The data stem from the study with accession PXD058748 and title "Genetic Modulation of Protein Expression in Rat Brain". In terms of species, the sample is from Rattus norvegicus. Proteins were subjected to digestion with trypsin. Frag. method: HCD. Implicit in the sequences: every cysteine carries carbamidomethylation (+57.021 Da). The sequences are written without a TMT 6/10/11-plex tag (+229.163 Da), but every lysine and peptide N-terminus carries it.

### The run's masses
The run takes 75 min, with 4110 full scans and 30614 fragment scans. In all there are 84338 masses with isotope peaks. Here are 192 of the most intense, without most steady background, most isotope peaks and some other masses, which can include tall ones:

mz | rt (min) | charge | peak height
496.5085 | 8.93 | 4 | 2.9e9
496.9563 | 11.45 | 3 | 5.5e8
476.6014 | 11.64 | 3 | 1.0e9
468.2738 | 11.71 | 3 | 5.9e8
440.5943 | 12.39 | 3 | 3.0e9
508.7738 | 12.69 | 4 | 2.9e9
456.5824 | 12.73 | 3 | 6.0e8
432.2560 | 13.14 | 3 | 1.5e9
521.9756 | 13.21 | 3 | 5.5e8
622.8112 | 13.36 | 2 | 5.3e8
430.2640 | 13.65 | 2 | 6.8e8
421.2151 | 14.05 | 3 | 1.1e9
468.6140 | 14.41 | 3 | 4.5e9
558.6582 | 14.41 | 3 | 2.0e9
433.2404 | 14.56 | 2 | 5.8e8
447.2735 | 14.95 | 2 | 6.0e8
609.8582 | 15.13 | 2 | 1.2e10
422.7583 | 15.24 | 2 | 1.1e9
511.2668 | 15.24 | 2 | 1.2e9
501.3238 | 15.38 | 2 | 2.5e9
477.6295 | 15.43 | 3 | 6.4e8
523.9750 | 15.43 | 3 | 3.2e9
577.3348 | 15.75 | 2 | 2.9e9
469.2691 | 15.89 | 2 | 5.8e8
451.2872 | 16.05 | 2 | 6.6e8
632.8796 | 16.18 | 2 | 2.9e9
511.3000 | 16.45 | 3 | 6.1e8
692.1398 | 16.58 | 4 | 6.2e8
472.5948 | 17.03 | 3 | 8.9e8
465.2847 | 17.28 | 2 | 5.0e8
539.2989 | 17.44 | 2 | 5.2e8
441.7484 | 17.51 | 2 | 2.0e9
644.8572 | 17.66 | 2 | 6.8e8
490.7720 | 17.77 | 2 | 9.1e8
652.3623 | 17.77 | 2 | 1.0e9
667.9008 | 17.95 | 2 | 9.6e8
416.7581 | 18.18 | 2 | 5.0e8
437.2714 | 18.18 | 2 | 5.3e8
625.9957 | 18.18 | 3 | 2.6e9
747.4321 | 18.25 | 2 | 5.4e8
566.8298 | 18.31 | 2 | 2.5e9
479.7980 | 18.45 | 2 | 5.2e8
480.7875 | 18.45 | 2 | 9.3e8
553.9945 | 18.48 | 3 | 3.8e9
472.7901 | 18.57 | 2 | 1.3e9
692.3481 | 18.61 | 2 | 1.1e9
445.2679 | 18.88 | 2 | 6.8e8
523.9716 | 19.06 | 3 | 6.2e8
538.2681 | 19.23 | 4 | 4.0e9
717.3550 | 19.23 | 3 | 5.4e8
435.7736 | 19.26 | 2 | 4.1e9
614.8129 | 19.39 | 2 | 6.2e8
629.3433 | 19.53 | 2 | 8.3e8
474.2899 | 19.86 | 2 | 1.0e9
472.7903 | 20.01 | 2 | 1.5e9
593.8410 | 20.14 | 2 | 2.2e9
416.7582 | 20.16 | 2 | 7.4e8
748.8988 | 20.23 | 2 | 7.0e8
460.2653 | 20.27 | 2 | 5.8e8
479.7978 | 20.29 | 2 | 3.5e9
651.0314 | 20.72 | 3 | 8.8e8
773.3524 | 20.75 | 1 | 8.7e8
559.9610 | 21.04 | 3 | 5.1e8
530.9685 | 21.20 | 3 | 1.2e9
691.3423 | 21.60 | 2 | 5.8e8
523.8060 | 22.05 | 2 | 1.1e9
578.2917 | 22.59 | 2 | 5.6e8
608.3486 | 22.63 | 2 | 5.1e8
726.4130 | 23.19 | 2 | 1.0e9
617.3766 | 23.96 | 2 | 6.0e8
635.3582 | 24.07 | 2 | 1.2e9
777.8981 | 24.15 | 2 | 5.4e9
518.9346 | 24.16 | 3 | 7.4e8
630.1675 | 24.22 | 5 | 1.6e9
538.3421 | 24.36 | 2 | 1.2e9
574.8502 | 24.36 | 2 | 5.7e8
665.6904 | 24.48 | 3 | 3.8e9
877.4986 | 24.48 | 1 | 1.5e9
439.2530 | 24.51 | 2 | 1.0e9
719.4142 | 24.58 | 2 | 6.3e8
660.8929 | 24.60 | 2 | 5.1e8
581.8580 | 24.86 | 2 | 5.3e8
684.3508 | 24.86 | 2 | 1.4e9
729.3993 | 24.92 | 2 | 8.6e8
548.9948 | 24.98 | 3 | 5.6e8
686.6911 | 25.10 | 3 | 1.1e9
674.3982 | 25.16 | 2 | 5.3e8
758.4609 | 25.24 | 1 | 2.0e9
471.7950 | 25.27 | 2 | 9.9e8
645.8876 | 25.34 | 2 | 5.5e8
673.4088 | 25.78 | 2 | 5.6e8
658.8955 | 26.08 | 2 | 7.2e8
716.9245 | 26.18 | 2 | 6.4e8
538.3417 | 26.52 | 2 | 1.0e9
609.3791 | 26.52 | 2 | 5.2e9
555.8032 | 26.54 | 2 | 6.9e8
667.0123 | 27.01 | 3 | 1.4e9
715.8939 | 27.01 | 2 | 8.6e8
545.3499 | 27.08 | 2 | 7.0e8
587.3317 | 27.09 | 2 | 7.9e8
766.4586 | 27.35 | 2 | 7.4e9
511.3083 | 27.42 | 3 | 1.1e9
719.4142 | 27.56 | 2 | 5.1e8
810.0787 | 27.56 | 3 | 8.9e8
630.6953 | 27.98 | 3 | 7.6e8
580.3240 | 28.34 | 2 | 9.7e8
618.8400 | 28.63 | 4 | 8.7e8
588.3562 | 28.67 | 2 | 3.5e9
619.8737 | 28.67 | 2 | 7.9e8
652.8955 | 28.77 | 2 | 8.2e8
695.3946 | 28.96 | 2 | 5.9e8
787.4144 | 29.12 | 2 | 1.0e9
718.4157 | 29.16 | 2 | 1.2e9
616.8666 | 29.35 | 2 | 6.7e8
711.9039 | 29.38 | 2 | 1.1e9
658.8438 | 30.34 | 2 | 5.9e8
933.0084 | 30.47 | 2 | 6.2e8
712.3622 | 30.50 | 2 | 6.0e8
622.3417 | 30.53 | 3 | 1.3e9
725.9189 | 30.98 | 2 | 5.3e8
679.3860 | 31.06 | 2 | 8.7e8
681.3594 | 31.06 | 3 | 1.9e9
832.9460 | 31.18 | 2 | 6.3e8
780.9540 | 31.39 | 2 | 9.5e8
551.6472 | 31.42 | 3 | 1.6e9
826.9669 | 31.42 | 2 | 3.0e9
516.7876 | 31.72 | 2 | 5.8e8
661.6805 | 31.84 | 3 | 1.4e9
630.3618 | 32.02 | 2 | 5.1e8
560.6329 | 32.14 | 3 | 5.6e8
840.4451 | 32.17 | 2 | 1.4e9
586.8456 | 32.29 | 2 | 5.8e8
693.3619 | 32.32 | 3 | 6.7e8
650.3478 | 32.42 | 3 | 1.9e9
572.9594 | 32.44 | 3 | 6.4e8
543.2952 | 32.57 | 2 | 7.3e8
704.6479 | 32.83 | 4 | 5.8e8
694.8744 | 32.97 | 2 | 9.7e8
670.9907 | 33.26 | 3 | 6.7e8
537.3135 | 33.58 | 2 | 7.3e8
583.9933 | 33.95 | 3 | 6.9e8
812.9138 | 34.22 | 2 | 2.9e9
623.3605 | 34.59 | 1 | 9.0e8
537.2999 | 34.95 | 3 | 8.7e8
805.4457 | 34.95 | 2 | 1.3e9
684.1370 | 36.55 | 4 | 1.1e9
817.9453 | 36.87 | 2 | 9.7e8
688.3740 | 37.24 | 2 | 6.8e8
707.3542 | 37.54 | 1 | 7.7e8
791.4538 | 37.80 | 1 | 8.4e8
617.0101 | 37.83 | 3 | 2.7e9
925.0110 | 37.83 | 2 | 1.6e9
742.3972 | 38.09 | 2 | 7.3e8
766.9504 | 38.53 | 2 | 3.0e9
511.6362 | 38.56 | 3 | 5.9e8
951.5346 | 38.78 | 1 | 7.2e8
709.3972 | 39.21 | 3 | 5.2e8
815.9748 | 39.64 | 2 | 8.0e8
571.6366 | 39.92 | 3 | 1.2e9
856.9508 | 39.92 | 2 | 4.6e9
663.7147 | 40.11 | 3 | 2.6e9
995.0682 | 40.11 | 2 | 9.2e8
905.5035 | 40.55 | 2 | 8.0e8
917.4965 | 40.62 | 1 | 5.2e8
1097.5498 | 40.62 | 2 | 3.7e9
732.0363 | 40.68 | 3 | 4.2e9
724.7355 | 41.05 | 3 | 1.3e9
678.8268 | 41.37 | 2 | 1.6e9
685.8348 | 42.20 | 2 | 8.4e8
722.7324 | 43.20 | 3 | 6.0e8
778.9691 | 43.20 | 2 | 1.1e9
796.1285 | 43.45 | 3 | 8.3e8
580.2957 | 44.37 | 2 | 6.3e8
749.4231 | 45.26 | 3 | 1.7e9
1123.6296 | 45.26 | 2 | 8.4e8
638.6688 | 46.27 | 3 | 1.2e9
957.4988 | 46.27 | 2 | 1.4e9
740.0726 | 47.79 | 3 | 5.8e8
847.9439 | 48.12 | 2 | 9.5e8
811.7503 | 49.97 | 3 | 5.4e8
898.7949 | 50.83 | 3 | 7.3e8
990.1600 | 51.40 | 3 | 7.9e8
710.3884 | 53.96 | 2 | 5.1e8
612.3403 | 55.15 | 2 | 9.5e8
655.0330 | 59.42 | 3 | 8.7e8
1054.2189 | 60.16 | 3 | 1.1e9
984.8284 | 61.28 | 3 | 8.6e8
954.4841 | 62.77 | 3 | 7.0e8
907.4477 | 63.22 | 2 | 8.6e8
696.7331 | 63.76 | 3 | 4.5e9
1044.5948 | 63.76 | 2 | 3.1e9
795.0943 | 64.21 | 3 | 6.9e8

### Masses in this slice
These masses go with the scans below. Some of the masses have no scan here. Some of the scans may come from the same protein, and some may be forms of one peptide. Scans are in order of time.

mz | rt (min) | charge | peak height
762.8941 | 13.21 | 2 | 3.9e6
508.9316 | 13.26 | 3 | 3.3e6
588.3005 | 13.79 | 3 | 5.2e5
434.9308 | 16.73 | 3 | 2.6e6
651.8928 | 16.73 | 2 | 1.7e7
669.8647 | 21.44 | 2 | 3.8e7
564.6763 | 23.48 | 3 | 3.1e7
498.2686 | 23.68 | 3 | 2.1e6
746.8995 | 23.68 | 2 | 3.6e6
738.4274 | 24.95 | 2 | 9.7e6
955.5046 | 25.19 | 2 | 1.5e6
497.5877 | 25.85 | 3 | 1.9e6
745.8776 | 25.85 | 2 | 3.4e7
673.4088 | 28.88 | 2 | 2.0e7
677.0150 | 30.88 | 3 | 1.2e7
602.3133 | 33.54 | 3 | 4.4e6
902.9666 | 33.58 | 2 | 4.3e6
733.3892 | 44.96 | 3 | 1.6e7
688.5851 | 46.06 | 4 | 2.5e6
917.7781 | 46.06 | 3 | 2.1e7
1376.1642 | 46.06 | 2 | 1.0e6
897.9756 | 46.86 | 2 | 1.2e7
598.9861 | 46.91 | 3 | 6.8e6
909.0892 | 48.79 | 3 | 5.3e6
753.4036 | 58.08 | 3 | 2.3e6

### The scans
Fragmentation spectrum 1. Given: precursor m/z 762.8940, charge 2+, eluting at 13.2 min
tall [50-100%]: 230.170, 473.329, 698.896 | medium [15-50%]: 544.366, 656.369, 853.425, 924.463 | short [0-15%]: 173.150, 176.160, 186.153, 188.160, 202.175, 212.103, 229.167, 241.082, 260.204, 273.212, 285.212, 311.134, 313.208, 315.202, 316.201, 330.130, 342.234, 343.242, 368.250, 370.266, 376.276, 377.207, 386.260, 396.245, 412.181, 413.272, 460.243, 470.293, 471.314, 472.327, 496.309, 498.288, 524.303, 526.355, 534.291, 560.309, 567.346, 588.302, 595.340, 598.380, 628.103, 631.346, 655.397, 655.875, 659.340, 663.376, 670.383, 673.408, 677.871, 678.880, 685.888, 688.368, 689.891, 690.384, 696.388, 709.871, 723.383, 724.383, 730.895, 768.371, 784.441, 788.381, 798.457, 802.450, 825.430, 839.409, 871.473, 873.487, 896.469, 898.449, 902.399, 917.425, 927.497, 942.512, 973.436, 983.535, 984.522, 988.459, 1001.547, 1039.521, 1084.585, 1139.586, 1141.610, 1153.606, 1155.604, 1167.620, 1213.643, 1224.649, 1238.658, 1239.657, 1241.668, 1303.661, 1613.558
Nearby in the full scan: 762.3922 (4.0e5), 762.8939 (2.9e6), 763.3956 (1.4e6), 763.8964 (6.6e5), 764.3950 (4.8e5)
Assignment: M[Oxidation]M[Oxidation]QAEEAPK (prob. 0.99)
Protein: Calcium-transporting ATPase type 2C member 1 (Atp2c1, Q64566)
Annotated peaks: y1 376.276 | y2 473.329 | y3 544.366 | y4 673.408 | y5 802.450 | y6 873.487 | y7 1001.547 | b1 377.207 | y3-18 526.355 | y4-18 655.397 | y5-18 784.441 | y7-18 983.535 | y7-17 984.522 | y8-64 1084.585 | b2-64 460.243 | b3-64 588.302 | b4-64 659.340 | b5-64 788.381 | b6-64 917.425 | b7-64 988.459 | prec-64^2+ 730.895 | int AEE 330.130 | cleaved tag 230.170

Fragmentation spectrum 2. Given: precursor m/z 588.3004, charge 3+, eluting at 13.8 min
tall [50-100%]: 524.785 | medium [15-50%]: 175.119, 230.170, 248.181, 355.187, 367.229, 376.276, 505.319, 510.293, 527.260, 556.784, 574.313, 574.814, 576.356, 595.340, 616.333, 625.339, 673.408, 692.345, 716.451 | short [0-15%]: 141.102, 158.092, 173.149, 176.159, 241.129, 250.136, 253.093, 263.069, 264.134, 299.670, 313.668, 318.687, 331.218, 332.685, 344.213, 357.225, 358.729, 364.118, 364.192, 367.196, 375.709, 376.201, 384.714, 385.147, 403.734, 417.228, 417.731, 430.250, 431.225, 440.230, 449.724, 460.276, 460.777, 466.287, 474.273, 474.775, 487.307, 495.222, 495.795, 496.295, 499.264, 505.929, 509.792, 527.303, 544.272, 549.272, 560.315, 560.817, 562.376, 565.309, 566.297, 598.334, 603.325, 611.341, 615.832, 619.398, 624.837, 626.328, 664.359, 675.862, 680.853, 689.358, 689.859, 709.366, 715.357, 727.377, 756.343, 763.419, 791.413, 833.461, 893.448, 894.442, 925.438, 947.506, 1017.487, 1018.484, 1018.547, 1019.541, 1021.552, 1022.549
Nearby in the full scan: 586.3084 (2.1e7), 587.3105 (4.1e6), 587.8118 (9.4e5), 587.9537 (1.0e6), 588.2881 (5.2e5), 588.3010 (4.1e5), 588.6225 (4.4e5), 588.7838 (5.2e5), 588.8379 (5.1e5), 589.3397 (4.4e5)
Assignment: HCVTM[Oxidation]DTPAEK (prob. 0.99)
Protein: Leucine-rich PPR motif-containing protein, mitochondrial (Lrpprc, Q5SGE0)
Annotated peaks: y1 376.276 | y2 505.319 | y3 576.356 | y4 673.408 | b1 367.229 | b2 527.260 | b2^2+ 264.134 | b3 626.328 | b3^2+ 313.668 | b4 727.377 | b4^2+ 364.192 | b6^2+ 495.222 | y2-18 487.307 | b4-18 709.366 | b4-18^2+ 355.187 | b6-64 925.438 | a2 499.264 | a3 598.334 | int TM[Oxidation]D 364.118 | cleaved tag 230.170

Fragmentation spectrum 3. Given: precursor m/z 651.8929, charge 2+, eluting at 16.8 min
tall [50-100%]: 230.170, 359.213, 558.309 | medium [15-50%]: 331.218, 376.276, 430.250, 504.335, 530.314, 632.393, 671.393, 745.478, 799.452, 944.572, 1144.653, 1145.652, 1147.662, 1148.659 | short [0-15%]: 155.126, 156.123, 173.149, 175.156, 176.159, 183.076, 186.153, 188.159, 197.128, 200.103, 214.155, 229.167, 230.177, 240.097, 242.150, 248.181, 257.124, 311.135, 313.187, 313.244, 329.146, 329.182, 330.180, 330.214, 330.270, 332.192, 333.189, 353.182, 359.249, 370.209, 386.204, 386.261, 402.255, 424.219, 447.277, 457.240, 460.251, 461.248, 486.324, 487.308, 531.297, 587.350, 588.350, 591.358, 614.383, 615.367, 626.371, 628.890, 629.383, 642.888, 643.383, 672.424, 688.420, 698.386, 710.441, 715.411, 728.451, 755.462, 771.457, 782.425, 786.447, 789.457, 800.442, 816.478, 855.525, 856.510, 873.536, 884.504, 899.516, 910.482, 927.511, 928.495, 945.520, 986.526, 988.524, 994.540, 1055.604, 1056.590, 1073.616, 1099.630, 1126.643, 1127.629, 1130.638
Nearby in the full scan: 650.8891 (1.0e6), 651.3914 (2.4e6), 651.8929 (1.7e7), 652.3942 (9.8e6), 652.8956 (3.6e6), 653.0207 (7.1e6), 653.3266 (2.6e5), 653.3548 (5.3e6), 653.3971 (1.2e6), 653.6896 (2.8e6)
Assignment: EAQLQQK (prob. 0.99)
Protein: Mitochondrial ribosomal protein L55 (Predicted), isoform CRA_a (Mrpl55, A6HEY4)
Annotated peaks: y1 376.276 | y2 504.335 | y3 632.393 | y4 745.478 | y5 873.536 | y6 944.572 | b1 359.213 | b2 430.250 | b3 558.309 | b4 671.393 | b5 799.452 | b6 927.511 | y1-17 359.249 | y2-18 486.324 | y2-17 487.308 | y3-18 614.383 | y3-17 615.367 | y4-17 728.451 | y5-17 856.510 | b5-17 782.425 | b6-17 910.482 | a1 331.218 | a2 402.255 | a3 530.314 | a5 771.457 | a6 899.516 | prec-18^2+ 642.888 | prec-17^2+ 643.383 | int AQ 200.103 | int QL-28 214.155 | int QL 242.150 | int QQ 257.124 | int AQL 313.187 | int QLQ 370.209 | cleaved tag 230.170

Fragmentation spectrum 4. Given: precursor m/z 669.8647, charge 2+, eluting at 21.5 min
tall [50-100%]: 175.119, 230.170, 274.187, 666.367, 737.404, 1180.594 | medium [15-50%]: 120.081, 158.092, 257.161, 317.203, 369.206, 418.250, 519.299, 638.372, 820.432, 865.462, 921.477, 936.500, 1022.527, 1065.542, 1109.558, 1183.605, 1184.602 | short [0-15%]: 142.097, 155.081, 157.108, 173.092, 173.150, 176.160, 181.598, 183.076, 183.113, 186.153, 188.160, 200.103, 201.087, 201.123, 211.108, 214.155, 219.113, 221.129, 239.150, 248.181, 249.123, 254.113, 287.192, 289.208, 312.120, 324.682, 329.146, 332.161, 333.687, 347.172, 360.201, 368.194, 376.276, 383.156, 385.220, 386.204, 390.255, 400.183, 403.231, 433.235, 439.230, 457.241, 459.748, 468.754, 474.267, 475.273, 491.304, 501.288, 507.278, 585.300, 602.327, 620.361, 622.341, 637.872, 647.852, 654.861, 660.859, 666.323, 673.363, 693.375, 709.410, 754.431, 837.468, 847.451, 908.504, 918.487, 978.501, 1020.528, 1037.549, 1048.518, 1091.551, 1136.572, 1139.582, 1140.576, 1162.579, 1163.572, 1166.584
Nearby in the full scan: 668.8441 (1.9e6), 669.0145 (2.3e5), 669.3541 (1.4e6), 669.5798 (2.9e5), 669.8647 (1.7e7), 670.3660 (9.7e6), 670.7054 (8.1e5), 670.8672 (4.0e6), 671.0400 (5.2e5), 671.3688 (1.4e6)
Assignment: STTFAQAEVR (prob. 0.99)
Protein: Leucine-rich PPR motif-containing protein, mitochondrial (Lrpprc, Q5SGE0)
Annotated peaks: y1 175.119 | y2 274.187 | y3 403.231 | y4 474.267 | y5 602.327 | y6 673.363 | y7 820.432 | y8 921.477 | y9 1022.527 | b1 317.203 | b2 418.250 | b3 519.299 | b4 666.367 | b5 737.404 | b6 865.462 | b7 936.500 | b8 1065.542 | y1-18 157.108 | y1-17 158.092 | y2-17 257.161 | y3-18 385.220 | y3-17 386.204 | y4-17 457.241 | y5-17 585.300 | b3-18 501.288 | b6-18 847.451 | b7-18 918.487 | b8-17 1048.518 | a1 289.208 | a2 390.255 | a3 491.304 | a4 638.372 | a5 709.410 | a6 837.468 | a7 908.504 | a8 1037.549 | prec-18^2+ 660.859 | int AE-28 173.092 | int AE-18 183.076 | int AQ 200.103 | int AE 201.087 | int FA 219.113 | int TF-28 221.129 | int TF 249.123 | int QAE 329.146 | int FAQ 347.172 | int AQAE 400.183 | F immonium 120.081 | cleaved tag 230.170

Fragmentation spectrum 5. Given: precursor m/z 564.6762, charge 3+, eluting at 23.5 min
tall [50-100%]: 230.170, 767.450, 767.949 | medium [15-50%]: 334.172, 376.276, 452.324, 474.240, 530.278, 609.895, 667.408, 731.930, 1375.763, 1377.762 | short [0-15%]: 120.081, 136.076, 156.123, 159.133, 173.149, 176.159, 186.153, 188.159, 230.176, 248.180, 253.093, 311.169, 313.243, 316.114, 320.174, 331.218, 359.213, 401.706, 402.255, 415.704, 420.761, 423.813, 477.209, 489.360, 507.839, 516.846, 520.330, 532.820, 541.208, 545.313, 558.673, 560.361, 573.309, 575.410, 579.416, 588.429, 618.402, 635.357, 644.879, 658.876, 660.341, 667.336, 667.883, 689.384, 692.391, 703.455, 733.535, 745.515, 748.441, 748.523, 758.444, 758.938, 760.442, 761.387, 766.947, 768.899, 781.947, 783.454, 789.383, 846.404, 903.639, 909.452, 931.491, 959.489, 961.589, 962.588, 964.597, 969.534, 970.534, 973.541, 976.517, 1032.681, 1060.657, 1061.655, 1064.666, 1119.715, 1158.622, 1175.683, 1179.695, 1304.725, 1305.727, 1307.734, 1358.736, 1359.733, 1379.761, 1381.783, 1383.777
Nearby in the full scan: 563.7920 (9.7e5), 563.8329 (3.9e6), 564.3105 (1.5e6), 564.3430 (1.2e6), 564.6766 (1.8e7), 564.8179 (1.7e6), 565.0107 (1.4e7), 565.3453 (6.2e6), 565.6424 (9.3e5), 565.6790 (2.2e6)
Assignment: EDVSEGLKK (prob. 0.99)
Protein: DIS3-like exonuclease 2 (Dis3l2, A0A0G2K6W6)
Annotated peaks: y1 376.276 | y2 733.535 | y3^2+ 423.813 | y4 903.639 | y4^2+ 452.324 | y5 1032.681 | y5^2+ 516.846 | y6 1119.715 | y6^2+ 560.361 | y7^2+ 609.895 | y8^2+ 667.408 | b1 359.213 | b2 474.240 | b3 573.309 | b4 660.341 | b5 789.383 | b6 846.404 | b7 959.489 | b8^2+ 658.876 | y5-18^2+ 507.839 | a1 331.218 | a3 545.313 | a5 761.387 | a7 931.491 | prec-18^3+ 558.673 | cleaved tag 230.170

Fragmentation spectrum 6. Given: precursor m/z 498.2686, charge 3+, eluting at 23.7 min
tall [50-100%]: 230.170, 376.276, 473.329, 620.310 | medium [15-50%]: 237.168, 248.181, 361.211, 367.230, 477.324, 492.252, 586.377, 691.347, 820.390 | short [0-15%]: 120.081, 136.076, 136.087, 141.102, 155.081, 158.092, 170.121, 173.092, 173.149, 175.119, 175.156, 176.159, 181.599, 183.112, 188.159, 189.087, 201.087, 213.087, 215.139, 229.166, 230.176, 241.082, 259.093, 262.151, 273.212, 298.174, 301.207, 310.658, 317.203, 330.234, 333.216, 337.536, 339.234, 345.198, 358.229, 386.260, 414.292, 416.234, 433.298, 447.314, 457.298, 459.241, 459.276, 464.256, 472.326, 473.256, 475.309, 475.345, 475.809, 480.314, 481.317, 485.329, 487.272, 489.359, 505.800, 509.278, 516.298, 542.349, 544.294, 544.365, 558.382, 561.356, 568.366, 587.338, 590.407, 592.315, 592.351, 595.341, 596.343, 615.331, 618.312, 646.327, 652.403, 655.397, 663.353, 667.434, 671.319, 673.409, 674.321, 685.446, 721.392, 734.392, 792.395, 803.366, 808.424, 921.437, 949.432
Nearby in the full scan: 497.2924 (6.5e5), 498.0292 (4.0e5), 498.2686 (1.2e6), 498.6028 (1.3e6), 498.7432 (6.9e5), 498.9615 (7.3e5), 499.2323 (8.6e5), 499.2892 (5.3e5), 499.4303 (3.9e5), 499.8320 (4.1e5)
Compared with scan 1, this peptide measures about 31.99 Da lighter. The peaks in common include scan 1's y1, y2, y3 and y4.
Assignment: MMQAEEAPK (prob. 0.99)
Protein: Calcium-transporting ATPase type 2C member 1 (Atp2c1, Q64566)
Annotated peaks: y1 376.276 | y2 473.329 | y2^2+ 237.168 | y3 544.365 | y4 673.409 | b1 361.211 | b2 492.252 | b3 620.310 | b4 691.347 | b5 820.390 | b6 949.432 | y4-18 655.397 | b4-17 674.321 | b5-17 803.366 | a1 333.216 | a2 464.256 | a3 592.315 | a4 663.353 | a5 792.395 | a6 921.437 | int AE-28 173.092 | int AE 201.087 | int EE-18 241.082 | int EE 259.093 | cleaved tag 230.170

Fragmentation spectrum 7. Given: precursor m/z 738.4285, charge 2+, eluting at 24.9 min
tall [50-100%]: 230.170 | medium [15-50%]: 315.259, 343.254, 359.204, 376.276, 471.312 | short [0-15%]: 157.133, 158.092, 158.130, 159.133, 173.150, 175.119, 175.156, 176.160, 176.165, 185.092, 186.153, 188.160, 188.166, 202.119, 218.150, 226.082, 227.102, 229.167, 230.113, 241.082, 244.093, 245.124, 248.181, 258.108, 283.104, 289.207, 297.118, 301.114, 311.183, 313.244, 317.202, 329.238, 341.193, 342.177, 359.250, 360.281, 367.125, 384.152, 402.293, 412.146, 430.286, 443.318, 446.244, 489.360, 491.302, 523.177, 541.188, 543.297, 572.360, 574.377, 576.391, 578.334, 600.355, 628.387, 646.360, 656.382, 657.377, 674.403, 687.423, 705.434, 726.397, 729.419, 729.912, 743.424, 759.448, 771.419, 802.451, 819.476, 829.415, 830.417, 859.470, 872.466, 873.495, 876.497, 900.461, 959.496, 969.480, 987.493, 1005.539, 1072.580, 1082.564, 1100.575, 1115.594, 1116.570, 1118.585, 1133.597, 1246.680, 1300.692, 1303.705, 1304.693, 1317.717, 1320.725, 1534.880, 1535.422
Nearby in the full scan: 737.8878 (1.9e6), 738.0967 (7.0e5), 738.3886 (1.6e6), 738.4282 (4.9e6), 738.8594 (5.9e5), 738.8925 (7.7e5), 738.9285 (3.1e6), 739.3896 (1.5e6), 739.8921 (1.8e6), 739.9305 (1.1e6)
Assignment: LQEGNESLK (prob. 0.99)
Protein: Signal transducer and activator of transcription (Stat2, Q5XI26)
Annotated peaks: y1 376.276 | y2 489.360 | y3 576.391 | y4 705.434 | y5 819.476 | y6 876.497 | y7 1005.539 | y8 1133.597 | b1 343.254 | b2 471.312 | b3 600.355 | b4 657.377 | b5 771.419 | b6 900.461 | b7 987.493 | b8 1100.575 | y1-17 359.250 | y4-18 687.423 | y5-17 802.451 | y6-17 859.470 | y8-18 1115.594 | y8-17 1116.570 | b7-18 969.480 | b8-18 1082.564 | a1 315.259 | a2 443.318 | a3 572.360 | a5 743.424 | a6 872.466 | a7 959.496 | a8 1072.580 | prec-18^2+ 729.419 | prec-17^2+ 729.912 | int NE-18 226.082 | int QE-28 230.113 | int NE 244.093 | int QE 258.108 | int EGN-18 283.104 | int EGN 301.114 | cleaved tag 230.170

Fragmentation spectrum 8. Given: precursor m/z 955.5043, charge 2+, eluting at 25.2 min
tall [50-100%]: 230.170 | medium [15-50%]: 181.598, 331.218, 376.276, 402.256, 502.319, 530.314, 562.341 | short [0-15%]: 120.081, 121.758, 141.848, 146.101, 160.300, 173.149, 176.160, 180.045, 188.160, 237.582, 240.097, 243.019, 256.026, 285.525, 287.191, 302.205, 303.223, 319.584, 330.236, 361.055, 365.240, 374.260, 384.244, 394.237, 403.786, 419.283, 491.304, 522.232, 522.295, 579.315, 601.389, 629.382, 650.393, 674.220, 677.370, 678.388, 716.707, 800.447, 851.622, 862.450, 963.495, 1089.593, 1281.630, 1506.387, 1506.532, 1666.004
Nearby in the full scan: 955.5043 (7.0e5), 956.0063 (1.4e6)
Assignment: TAQVGGGFTGQDADK (prob. 0.99)
Protein: Inositol 1,4,5-trisphosphate-gated calcium channel ITPR2 (Itpr2, P29995)
Annotated peaks: y1 376.276 | y2 491.304 | y3 562.341 | y4 677.370 | y6 862.450 | y7 963.495 | y11 1281.630 | b1 331.218 | b2 402.256 | b3 530.314 | b4 629.382 | b7 800.447 | b2-18 384.244 | a1 303.223 | a2 374.260 | a3 502.319 | a4 601.389 | F immonium 120.081 | cleaved tag 230.170

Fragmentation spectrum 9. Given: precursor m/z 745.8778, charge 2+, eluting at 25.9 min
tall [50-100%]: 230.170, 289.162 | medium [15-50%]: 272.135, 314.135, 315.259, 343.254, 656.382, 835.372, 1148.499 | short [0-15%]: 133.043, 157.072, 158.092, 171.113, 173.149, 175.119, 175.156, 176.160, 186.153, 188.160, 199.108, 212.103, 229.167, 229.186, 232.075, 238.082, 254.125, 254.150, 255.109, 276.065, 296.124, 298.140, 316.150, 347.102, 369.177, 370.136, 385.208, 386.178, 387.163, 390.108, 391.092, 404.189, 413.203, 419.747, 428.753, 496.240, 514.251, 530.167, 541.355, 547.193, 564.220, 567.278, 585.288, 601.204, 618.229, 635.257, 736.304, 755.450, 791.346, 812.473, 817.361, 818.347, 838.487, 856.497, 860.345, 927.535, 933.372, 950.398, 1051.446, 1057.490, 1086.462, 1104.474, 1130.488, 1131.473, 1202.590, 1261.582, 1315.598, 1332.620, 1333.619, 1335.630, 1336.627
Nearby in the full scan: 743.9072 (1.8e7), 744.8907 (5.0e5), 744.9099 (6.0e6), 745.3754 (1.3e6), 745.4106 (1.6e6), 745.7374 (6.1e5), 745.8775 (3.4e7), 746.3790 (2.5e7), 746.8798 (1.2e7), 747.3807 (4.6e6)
Assignment: LPTDVTACDNR (prob. 0.99)
Protein: NudC domain-containing protein 1 (Nudcd1, A0A9K3Y8F7)
Annotated peaks: y1 175.119 | y2 289.162 | y3 404.189 | y4 564.220 | y5 635.257 | y6 736.304 | y7 835.372 | y8 950.398 | y9 1051.446 | y10 1148.499 | b1 343.254 | b3 541.355 | b4 656.382 | b5 755.450 | b6 856.497 | b7 927.535 | b9 1202.590 | y1-17 158.092 | y2-17 272.135 | y3-18 386.178 | y3-17 387.163 | y4-17 547.193 | y5-17 618.229 | y7-18 817.361 | y7-17 818.347 | y8-17 933.372 | y10-18 1130.488 | y10-17 1131.473 | b6-18 838.487 | a1 315.259 | int PT-28 171.113 | int PT 199.108 | int AC 232.075 | int CD 276.065 | int PTD-18 296.124 | int TDV-18 298.140 | int PTD 314.135 | int TDV 316.150 | int ACD 347.102 | int CDN 390.108 | int PTDV 413.203 | int PTDVT 514.251 | int PTDVTA 585.288 | C(cam) immonium 133.043 | cleaved tag 230.170

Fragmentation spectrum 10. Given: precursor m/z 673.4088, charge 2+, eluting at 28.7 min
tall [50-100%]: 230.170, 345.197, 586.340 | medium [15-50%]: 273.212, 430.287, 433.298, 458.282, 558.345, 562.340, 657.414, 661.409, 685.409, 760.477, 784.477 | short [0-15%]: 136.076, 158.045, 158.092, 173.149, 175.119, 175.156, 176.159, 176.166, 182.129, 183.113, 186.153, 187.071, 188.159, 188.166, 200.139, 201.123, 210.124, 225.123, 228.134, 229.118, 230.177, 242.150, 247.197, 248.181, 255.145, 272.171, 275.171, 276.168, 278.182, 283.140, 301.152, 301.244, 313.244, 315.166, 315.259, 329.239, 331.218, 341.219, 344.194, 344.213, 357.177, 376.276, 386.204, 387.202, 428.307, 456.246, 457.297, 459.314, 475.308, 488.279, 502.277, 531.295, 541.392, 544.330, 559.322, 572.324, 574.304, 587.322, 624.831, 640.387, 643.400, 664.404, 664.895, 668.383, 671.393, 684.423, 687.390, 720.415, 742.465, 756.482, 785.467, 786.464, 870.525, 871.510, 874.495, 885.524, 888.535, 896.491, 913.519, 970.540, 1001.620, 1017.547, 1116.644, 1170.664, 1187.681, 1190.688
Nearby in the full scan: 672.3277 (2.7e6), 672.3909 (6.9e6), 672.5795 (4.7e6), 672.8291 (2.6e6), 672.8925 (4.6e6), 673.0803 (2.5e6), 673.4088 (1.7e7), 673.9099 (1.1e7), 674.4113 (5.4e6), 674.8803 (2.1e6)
Assignment: DIQVVEGK (prob. 0.99)
Protein: NudC domain-containing protein 1 (Nudcd1, A0A9K3Y8F7)
Annotated peaks: y1 376.276 | y2 433.298 | y3 562.340 | y4 661.409 | y5 760.477 | y6 888.535 | y7 1001.620 | b1 345.197 | b2 458.282 | b3 586.340 | b4 685.409 | b5 784.477 | b6 913.519 | b7 970.540 | y3-18 544.330 | y4-18 643.400 | y5-18 742.465 | y6-18 870.525 | y6-17 871.510 | b4-17 668.383 | b6-17 896.491 | a2 430.287 | a3 558.345 | a4 657.414 | a5 756.482 | a6 885.524 | prec-18^2+ 664.404 | prec-17^2+ 664.895 | int EG 187.071 | int QV-28 200.139 | int VE-28 201.123 | int QV 228.134 | int VE 229.118 | int IQ 242.150 | int IQV 341.219 | int QVVE 456.246 | cleaved tag 230.170

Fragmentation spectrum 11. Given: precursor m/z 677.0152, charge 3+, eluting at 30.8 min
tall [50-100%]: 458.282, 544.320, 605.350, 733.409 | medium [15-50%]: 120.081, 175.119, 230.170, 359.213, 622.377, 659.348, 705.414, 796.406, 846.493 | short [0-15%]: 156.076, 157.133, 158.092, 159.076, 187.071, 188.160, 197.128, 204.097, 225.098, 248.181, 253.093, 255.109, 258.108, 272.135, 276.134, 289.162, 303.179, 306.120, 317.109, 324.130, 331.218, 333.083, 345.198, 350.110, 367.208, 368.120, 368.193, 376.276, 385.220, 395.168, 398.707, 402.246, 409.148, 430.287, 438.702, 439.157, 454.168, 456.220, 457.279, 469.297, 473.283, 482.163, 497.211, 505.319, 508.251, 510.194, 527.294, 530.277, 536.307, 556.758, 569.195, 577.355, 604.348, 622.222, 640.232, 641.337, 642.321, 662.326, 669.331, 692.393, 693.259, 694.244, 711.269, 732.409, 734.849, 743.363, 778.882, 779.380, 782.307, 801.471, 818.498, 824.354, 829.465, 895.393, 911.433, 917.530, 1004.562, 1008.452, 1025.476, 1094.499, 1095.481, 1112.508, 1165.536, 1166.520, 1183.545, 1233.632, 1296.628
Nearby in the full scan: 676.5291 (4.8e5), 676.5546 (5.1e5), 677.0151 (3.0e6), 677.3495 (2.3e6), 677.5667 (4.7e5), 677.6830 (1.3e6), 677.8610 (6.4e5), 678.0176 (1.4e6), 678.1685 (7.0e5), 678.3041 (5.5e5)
Assignment: EVFQIASNDHDAAINR (prob. 0.99)
Protein: Adaptor protein, phosphotyrosine interacting with PH domain and leucine zipper 1 (Appl1, A0ABK0M7T7)
Annotated peaks: y1 175.119 | y2 289.162 | y3 402.246 | y4 473.283 | y5 544.320 | y6 659.348 | y7 796.406 | y7^2+ 398.707 | y8 911.433 | y8^2+ 456.220 | y9 1025.476 | y10 1112.508 | y10^2+ 556.758 | y11 1183.545 | y12 1296.628 | b1 359.213 | b2 458.282 | b3 605.350 | b4 733.409 | b5 846.493 | b6 917.530 | b7 1004.562 | b9 1233.632 | b11^2+ 743.363 | b12^2+ 778.882 | y1-17 158.092 | y2-17 272.135 | y3-17 385.220 | y5-17 527.294 | y6-18 641.337 | y6-17 642.321 | y7-17 779.380 | y9-17 1008.452 | y10-18 1094.499 | y10-17 1095.481 | y11-18 1165.536 | y11-17 1166.520 | b5-17 829.465 | b11-17^2+ 734.849 | a1 331.218 | a2 430.287 | a3 577.355 | a4 705.414 | a5 818.498 | int AS 159.076 | int DA 187.071 | int DH-28 225.098 | int DH 253.093 | int DAA 258.108 | int FQ 276.134 | int SND 317.109 | int HDA 324.130 | int DHD 368.120 | int HDAA 395.168 | int DHDA 439.157 | int SNDH 454.168 | int NDHD 482.163 | F immonium 120.081 | cleaved tag 230.170

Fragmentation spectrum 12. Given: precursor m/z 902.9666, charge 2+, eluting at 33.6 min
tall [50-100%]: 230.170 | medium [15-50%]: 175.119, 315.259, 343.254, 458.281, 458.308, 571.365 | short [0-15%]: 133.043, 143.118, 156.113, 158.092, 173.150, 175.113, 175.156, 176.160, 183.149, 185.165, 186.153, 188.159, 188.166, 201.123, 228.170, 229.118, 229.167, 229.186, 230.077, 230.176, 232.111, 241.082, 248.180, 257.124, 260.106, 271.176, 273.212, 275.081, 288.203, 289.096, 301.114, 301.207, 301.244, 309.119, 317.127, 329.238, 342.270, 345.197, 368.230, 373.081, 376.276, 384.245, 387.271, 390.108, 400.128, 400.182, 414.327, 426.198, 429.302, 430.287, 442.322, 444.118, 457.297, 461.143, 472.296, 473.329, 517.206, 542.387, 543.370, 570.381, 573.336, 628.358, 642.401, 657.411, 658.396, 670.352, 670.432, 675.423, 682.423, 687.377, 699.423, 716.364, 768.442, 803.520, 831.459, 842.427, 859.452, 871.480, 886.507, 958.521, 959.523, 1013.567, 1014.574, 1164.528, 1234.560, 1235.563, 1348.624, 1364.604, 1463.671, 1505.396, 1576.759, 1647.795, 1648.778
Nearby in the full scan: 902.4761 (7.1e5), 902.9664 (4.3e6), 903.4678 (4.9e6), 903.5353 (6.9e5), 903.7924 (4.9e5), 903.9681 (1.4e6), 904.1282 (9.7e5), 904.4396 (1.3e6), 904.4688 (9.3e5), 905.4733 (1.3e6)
Assignment: IVEAGCVCNDAVIR (prob. 0.99)
Protein: Calcium-transporting ATPase type 2C member 1 (Atp2c1, Q64566)
Annotated peaks: y1 175.119 | y2 288.203 | y3 387.271 | y4 458.308 | y5 573.336 | y6 687.377 | y11 1234.560 | b1 343.254 | b2 442.322 | b3 571.365 | b4 642.401 | b5 699.423 | b6 859.452 | b7 958.521 | y1-17 158.092 | y2-17 271.176 | y6-17 670.352 | a1 315.259 | a2 414.327 | a3 543.370 | a6 831.459 | int AGC 289.096 | int NDA 301.114 | int GCV 317.127 | int CND 390.108 | int NDAV 400.182 | int CNDA 461.143 | C(cam) immonium 133.043 | cleaved tag 230.170

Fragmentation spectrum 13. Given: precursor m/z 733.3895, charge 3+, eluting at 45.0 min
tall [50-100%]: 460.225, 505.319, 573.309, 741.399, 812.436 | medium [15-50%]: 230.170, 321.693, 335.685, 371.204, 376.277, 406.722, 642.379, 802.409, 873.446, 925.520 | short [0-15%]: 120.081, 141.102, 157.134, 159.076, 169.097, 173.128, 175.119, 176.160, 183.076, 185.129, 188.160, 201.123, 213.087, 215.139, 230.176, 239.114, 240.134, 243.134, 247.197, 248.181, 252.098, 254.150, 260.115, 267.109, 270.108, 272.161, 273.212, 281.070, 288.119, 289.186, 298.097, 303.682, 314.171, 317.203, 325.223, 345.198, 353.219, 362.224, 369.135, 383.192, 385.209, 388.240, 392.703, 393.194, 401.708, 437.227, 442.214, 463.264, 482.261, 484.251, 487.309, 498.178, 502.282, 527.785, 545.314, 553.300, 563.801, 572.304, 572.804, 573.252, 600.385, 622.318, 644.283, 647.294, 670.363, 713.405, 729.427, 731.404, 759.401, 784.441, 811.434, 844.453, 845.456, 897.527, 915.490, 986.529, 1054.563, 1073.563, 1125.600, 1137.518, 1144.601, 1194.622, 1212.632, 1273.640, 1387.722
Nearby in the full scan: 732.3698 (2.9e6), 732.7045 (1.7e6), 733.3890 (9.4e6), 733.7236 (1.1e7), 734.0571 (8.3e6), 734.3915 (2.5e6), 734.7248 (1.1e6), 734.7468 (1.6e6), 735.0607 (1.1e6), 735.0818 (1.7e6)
Assignment: DDLPAALEASIACHEK (prob. 0.99)
Protein: Leucine-rich PPR motif-containing protein, mitochondrial (Lrpprc, Q5SGE0)
Annotated peaks: y1 376.277 | y2 505.319 | y3 642.379 | y3^2+ 321.693 | y4 802.409 | y4^2+ 401.708 | y5 873.446 | y5^2+ 437.227 | y6 986.529 | y7 1073.563 | y8 1144.601 | y8^2+ 572.804 | y9 1273.640 | b1 345.198 | b2 460.225 | b3 573.309 | b4 670.363 | b5 741.399 | b6 812.436 | b7 925.520 | b8 1054.563 | b9 1125.600 | b10 1212.632 | y2-18 487.309 | y4-18^2+ 392.703 | y4-17^2+ 393.194 | y8-18^2+ 563.801 | b2-18 442.214 | b10-18 1194.622 | a1 317.203 | a3 545.314 | a5 713.405 | a6 784.441 | a7 897.527 | int PA-28 141.102 | int AL-28 157.134 | int AS 159.076 | int PA 169.097 | int SI-28 173.128 | int AL 185.129 | int SI 201.123 | int LE-28 215.139 | int HE-28 239.114 | int PAA 240.134 | int LE 243.134 | int ASI-18 254.150 | int HE 267.109 | int EAS-18 270.108 | int ASI 272.161 | int EAS 288.119 | int CH 298.097 | int ALE 314.171 | int LPAA 353.219 | int ACH 369.135 | int AALE 385.209 | int PAALE 482.261 | int ACHE 498.178 | int PAALEA 553.300 | cleaved tag 230.170

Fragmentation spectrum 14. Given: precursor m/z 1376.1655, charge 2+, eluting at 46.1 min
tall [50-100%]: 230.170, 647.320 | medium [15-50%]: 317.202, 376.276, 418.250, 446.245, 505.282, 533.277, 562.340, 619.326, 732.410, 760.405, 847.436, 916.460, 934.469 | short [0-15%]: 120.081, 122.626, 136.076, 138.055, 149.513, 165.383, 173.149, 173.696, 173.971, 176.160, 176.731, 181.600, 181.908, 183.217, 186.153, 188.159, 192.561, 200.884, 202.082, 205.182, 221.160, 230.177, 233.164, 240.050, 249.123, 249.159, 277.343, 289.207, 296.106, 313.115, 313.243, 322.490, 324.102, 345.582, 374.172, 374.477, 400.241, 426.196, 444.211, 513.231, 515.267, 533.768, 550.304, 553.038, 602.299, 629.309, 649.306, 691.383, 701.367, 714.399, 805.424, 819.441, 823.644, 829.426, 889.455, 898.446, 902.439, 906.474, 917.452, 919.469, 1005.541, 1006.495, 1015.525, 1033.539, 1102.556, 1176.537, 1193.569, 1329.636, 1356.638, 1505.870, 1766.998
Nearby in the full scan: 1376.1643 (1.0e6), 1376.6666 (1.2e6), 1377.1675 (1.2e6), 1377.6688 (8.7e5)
Assignment: SESNLSSVCYIFESNNEGEK (prob. 0.99)
Protein: Adaptor protein, phosphotyrosine interacting with PH domain and leucine zipper 1 (Appl1, A0ABK0M7T7)
Annotated peaks: y1 376.276 | y3 562.340 | y4 691.383 | y5 805.424 | y6 919.469 | y7 1006.495 | b1 317.202 | b2 446.245 | b3 533.277 | b4 647.320 | b5 760.405 | b6 847.436 | b7 934.469 | b8 1033.539 | b9 1193.569 | b10 1356.638 | y6-17 902.439 | b3-18 515.267 | b4-18 629.309 | b6-18 829.426 | b7-18 916.460 | b8-18 1015.525 | b9-17 1176.537 | a1 289.207 | a2 418.250 | a3 505.282 | a4 619.326 | a5 732.410 | a6 819.441 | a7 906.474 | a8 1005.541 | int SN 202.082 | int CY-28 296.106 | int CY 324.102 | int ESNL 444.211 | F immonium 120.081 | Y immonium 136.076 | cleaved tag 230.170

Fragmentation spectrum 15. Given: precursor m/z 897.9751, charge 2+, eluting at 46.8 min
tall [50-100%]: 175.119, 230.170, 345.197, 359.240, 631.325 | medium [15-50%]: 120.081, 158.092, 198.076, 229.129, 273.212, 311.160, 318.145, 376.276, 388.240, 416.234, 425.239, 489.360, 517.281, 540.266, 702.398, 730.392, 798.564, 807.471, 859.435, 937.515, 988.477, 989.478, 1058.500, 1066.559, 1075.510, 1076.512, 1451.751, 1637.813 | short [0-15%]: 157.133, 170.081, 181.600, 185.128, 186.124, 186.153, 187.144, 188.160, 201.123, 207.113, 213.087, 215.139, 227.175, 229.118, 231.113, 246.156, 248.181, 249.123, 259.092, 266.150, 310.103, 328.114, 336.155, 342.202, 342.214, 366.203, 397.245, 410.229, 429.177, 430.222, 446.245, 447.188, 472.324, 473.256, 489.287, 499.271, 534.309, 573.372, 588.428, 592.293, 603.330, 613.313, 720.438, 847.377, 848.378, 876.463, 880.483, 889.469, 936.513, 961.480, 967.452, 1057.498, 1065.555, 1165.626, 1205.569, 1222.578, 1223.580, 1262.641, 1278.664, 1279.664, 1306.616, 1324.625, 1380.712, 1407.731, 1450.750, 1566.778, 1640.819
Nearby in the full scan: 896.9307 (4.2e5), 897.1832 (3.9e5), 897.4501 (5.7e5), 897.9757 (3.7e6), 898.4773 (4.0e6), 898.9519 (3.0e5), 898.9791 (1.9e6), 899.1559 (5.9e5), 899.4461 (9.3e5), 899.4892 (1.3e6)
Assignment: DATNVEESFTILAR (prob. 0.99)
Protein: small monomeric GTPase (Rab39a, D3ZZP2)
Annotated peaks: y1 175.119 | y2 246.156 | y3 359.240 | y4 472.324 | y5 573.372 | y6 720.438 | y7 807.471 | y8 936.513 | y9 1065.555 | y11 1278.664 | y13 1450.750 | b1 345.197 | b2 416.234 | b3 517.281 | b4 631.325 | b5 730.392 | b6 859.435 | b7 988.477 | b8 1075.510 | b9 1222.578 | y1-17 158.092 | y2-17 229.129 | y3-17 342.214 | b3-18 499.271 | b4-18 613.313 | b8-18 1057.498 | a2 388.240 | a3 489.287 | a4 603.330 | a5 702.398 | prec-17^2+ 889.469 | int LA-28 157.133 | int LA 185.128 | int TI-28 187.144 | int VE-28 201.123 | int TI 215.139 | int IL 227.175 | int VE 229.118 | int FT-18 231.113 | int FT 249.123 | int EE 259.092 | int SFT-18 318.145 | int SFT 336.155 | F immonium 120.081 | cleaved tag 230.170 | b7 isotope 989.478 | b8 isotope 1076.512 | b9 isotope 1223.580

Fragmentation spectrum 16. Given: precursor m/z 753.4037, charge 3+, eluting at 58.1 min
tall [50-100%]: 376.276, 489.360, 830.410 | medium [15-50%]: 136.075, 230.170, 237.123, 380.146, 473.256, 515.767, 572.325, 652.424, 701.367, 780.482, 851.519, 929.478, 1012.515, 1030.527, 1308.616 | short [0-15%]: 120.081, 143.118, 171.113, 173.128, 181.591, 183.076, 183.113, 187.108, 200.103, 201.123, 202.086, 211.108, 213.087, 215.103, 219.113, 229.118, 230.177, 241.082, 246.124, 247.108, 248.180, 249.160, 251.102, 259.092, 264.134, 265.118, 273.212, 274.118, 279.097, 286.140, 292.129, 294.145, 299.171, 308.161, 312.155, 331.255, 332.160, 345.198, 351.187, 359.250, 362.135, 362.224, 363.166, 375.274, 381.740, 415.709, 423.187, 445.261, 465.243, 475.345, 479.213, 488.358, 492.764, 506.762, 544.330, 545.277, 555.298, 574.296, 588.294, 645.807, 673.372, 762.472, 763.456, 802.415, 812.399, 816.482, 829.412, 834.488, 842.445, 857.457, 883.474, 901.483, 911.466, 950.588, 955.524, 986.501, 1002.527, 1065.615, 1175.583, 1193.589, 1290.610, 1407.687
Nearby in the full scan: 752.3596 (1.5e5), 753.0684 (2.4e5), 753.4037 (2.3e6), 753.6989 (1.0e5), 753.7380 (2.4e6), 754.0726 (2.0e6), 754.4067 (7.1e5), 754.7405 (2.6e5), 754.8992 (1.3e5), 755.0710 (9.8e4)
Assignment: DQVEEVTYDVAQYIK (prob. 0.99)
Protein: Ras association domain-containing protein 2 (Rassf2, Q3B7D5)
Annotated peaks: y1 376.276 | y2 489.360 | y3 652.424 | y4 780.482 | y5 851.519 | y6 950.588 | y7 1065.615 | b1 345.198 | b2 473.256 | b3 572.325 | b4 701.367 | b5 830.410 | b6 929.478 | b7 1030.527 | b8 1193.589 | b9 1308.616 | b10 1407.687 | y1-17 359.250 | y4-18 762.472 | y4-17 763.456 | y5-17 834.488 | b3-17 555.298 | b5-18 812.399 | b6-18 911.466 | b7-18 1012.515 | b8-18 1175.583 | b9-18 1290.610 | a2 445.261 | a3 544.330 | a4 673.372 | a5 802.415 | a6 901.483 | a7 1002.527 | int VA-28 143.118 | int VA 171.113 | int VT-28 173.128 | int VT-18 183.113 | int DV-28 187.108 | int AQ 200.103 | int VT 201.123 | int VE-18 211.108 | int DV 215.103 | int VE 229.118 | int TY-28 237.123 | int EE-18 241.082 | int TY-18 247.108 | int YD-28 251.102 | int EE 259.092 | int QY-28 264.134 | int TY 265.118 | int YD 279.097 | int DVA 286.140 | int QY 292.129 | int VAQ 299.171 | int TYD-18 362.135 | int AQY 363.166 | int TYD 380.146 | int VTYD 479.213 | Y immonium 136.075 | cleaved tag 230.170

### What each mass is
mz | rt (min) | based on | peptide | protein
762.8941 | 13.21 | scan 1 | M[Oxidation]M[Oxidation]QAEEAPK | Atp2c1
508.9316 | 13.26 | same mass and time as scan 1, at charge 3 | M[Oxidation]M[Oxidation]QAEEAPK | Atp2c1
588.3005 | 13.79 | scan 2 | HCVTM[Oxidation]DTPAEK | Lrpprc
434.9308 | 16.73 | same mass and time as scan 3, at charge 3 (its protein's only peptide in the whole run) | EAQLQQK | Mrpl55 (rests on one peptide)
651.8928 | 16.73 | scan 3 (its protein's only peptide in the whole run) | EAQLQQK | Mrpl55 (rests on one peptide)
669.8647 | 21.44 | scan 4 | STTFAQAEVR | Lrpprc
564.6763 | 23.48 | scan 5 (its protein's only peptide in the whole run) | EDVSEGLKK | Dis3l2 (rests on one peptide)
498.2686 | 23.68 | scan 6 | MMQAEEAPK | Atp2c1
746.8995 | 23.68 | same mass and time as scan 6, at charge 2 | MMQAEEAPK | Atp2c1
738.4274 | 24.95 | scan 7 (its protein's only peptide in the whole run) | LQEGNESLK | Stat2 (rests on one peptide)
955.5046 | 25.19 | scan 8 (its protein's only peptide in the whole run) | TAQVGGGFTGQDADK | Itpr2 (rests on one peptide)
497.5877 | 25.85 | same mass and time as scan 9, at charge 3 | LPTDVTACDNR | Nudcd1
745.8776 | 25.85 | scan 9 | LPTDVTACDNR | Nudcd1
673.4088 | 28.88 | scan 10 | DIQVVEGK | Nudcd1
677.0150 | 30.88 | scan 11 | EVFQIASNDHDAAINR | Appl1
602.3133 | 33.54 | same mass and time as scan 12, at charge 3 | IVEAGCVCNDAVIR | Atp2c1
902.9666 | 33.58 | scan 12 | IVEAGCVCNDAVIR | Atp2c1
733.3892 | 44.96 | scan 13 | DDLPAALEASIACHEK | Lrpprc
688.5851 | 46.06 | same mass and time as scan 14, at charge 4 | SESNLSSVCYIFESNNEGEK | Appl1
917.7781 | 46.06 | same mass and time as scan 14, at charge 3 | SESNLSSVCYIFESNNEGEK | Appl1
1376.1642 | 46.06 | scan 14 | SESNLSSVCYIFESNNEGEK | Appl1
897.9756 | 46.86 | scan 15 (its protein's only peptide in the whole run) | DATNVEESFTILAR | Rab39a (rests on one peptide)
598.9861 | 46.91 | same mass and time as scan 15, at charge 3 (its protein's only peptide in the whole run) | DATNVEESFTILAR | Rab39a (rests on one peptide)
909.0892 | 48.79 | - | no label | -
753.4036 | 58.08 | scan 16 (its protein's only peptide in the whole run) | DQVEEVTYDVAQYIK | Rassf2 (rests on one peptide)

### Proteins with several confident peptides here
- Scans 1, 6 and 12: 2 peptides of Calcium-transporting ATPase type 2C member 1 (Atp2c1, Q64566). These scans cover residues 247-255 and 404-417 of its 919 residues.
- Scans 2, 4 and 13: 3 peptides of Leucine-rich PPR motif-containing protein, mitochondrial (Lrpprc, Q5SGE0). These scans cover residues 378-388, 503-512 and 835-850 of its 1392 residues.
- Scans 9 and 10: 2 peptides of NudC domain-containing protein 1 (Nudcd1, A0A9K3Y8F7). These scans cover residues 103-113 and 314-321 of its 580 residues.
- Scans 11 and 14: 2 peptides of Adaptor protein, phosphotyrosine interacting with PH domain and leucine zipper 1 (Appl1, A0ABK0M7T7). These scans cover residues 131-146 and 607-626 of its 720 residues.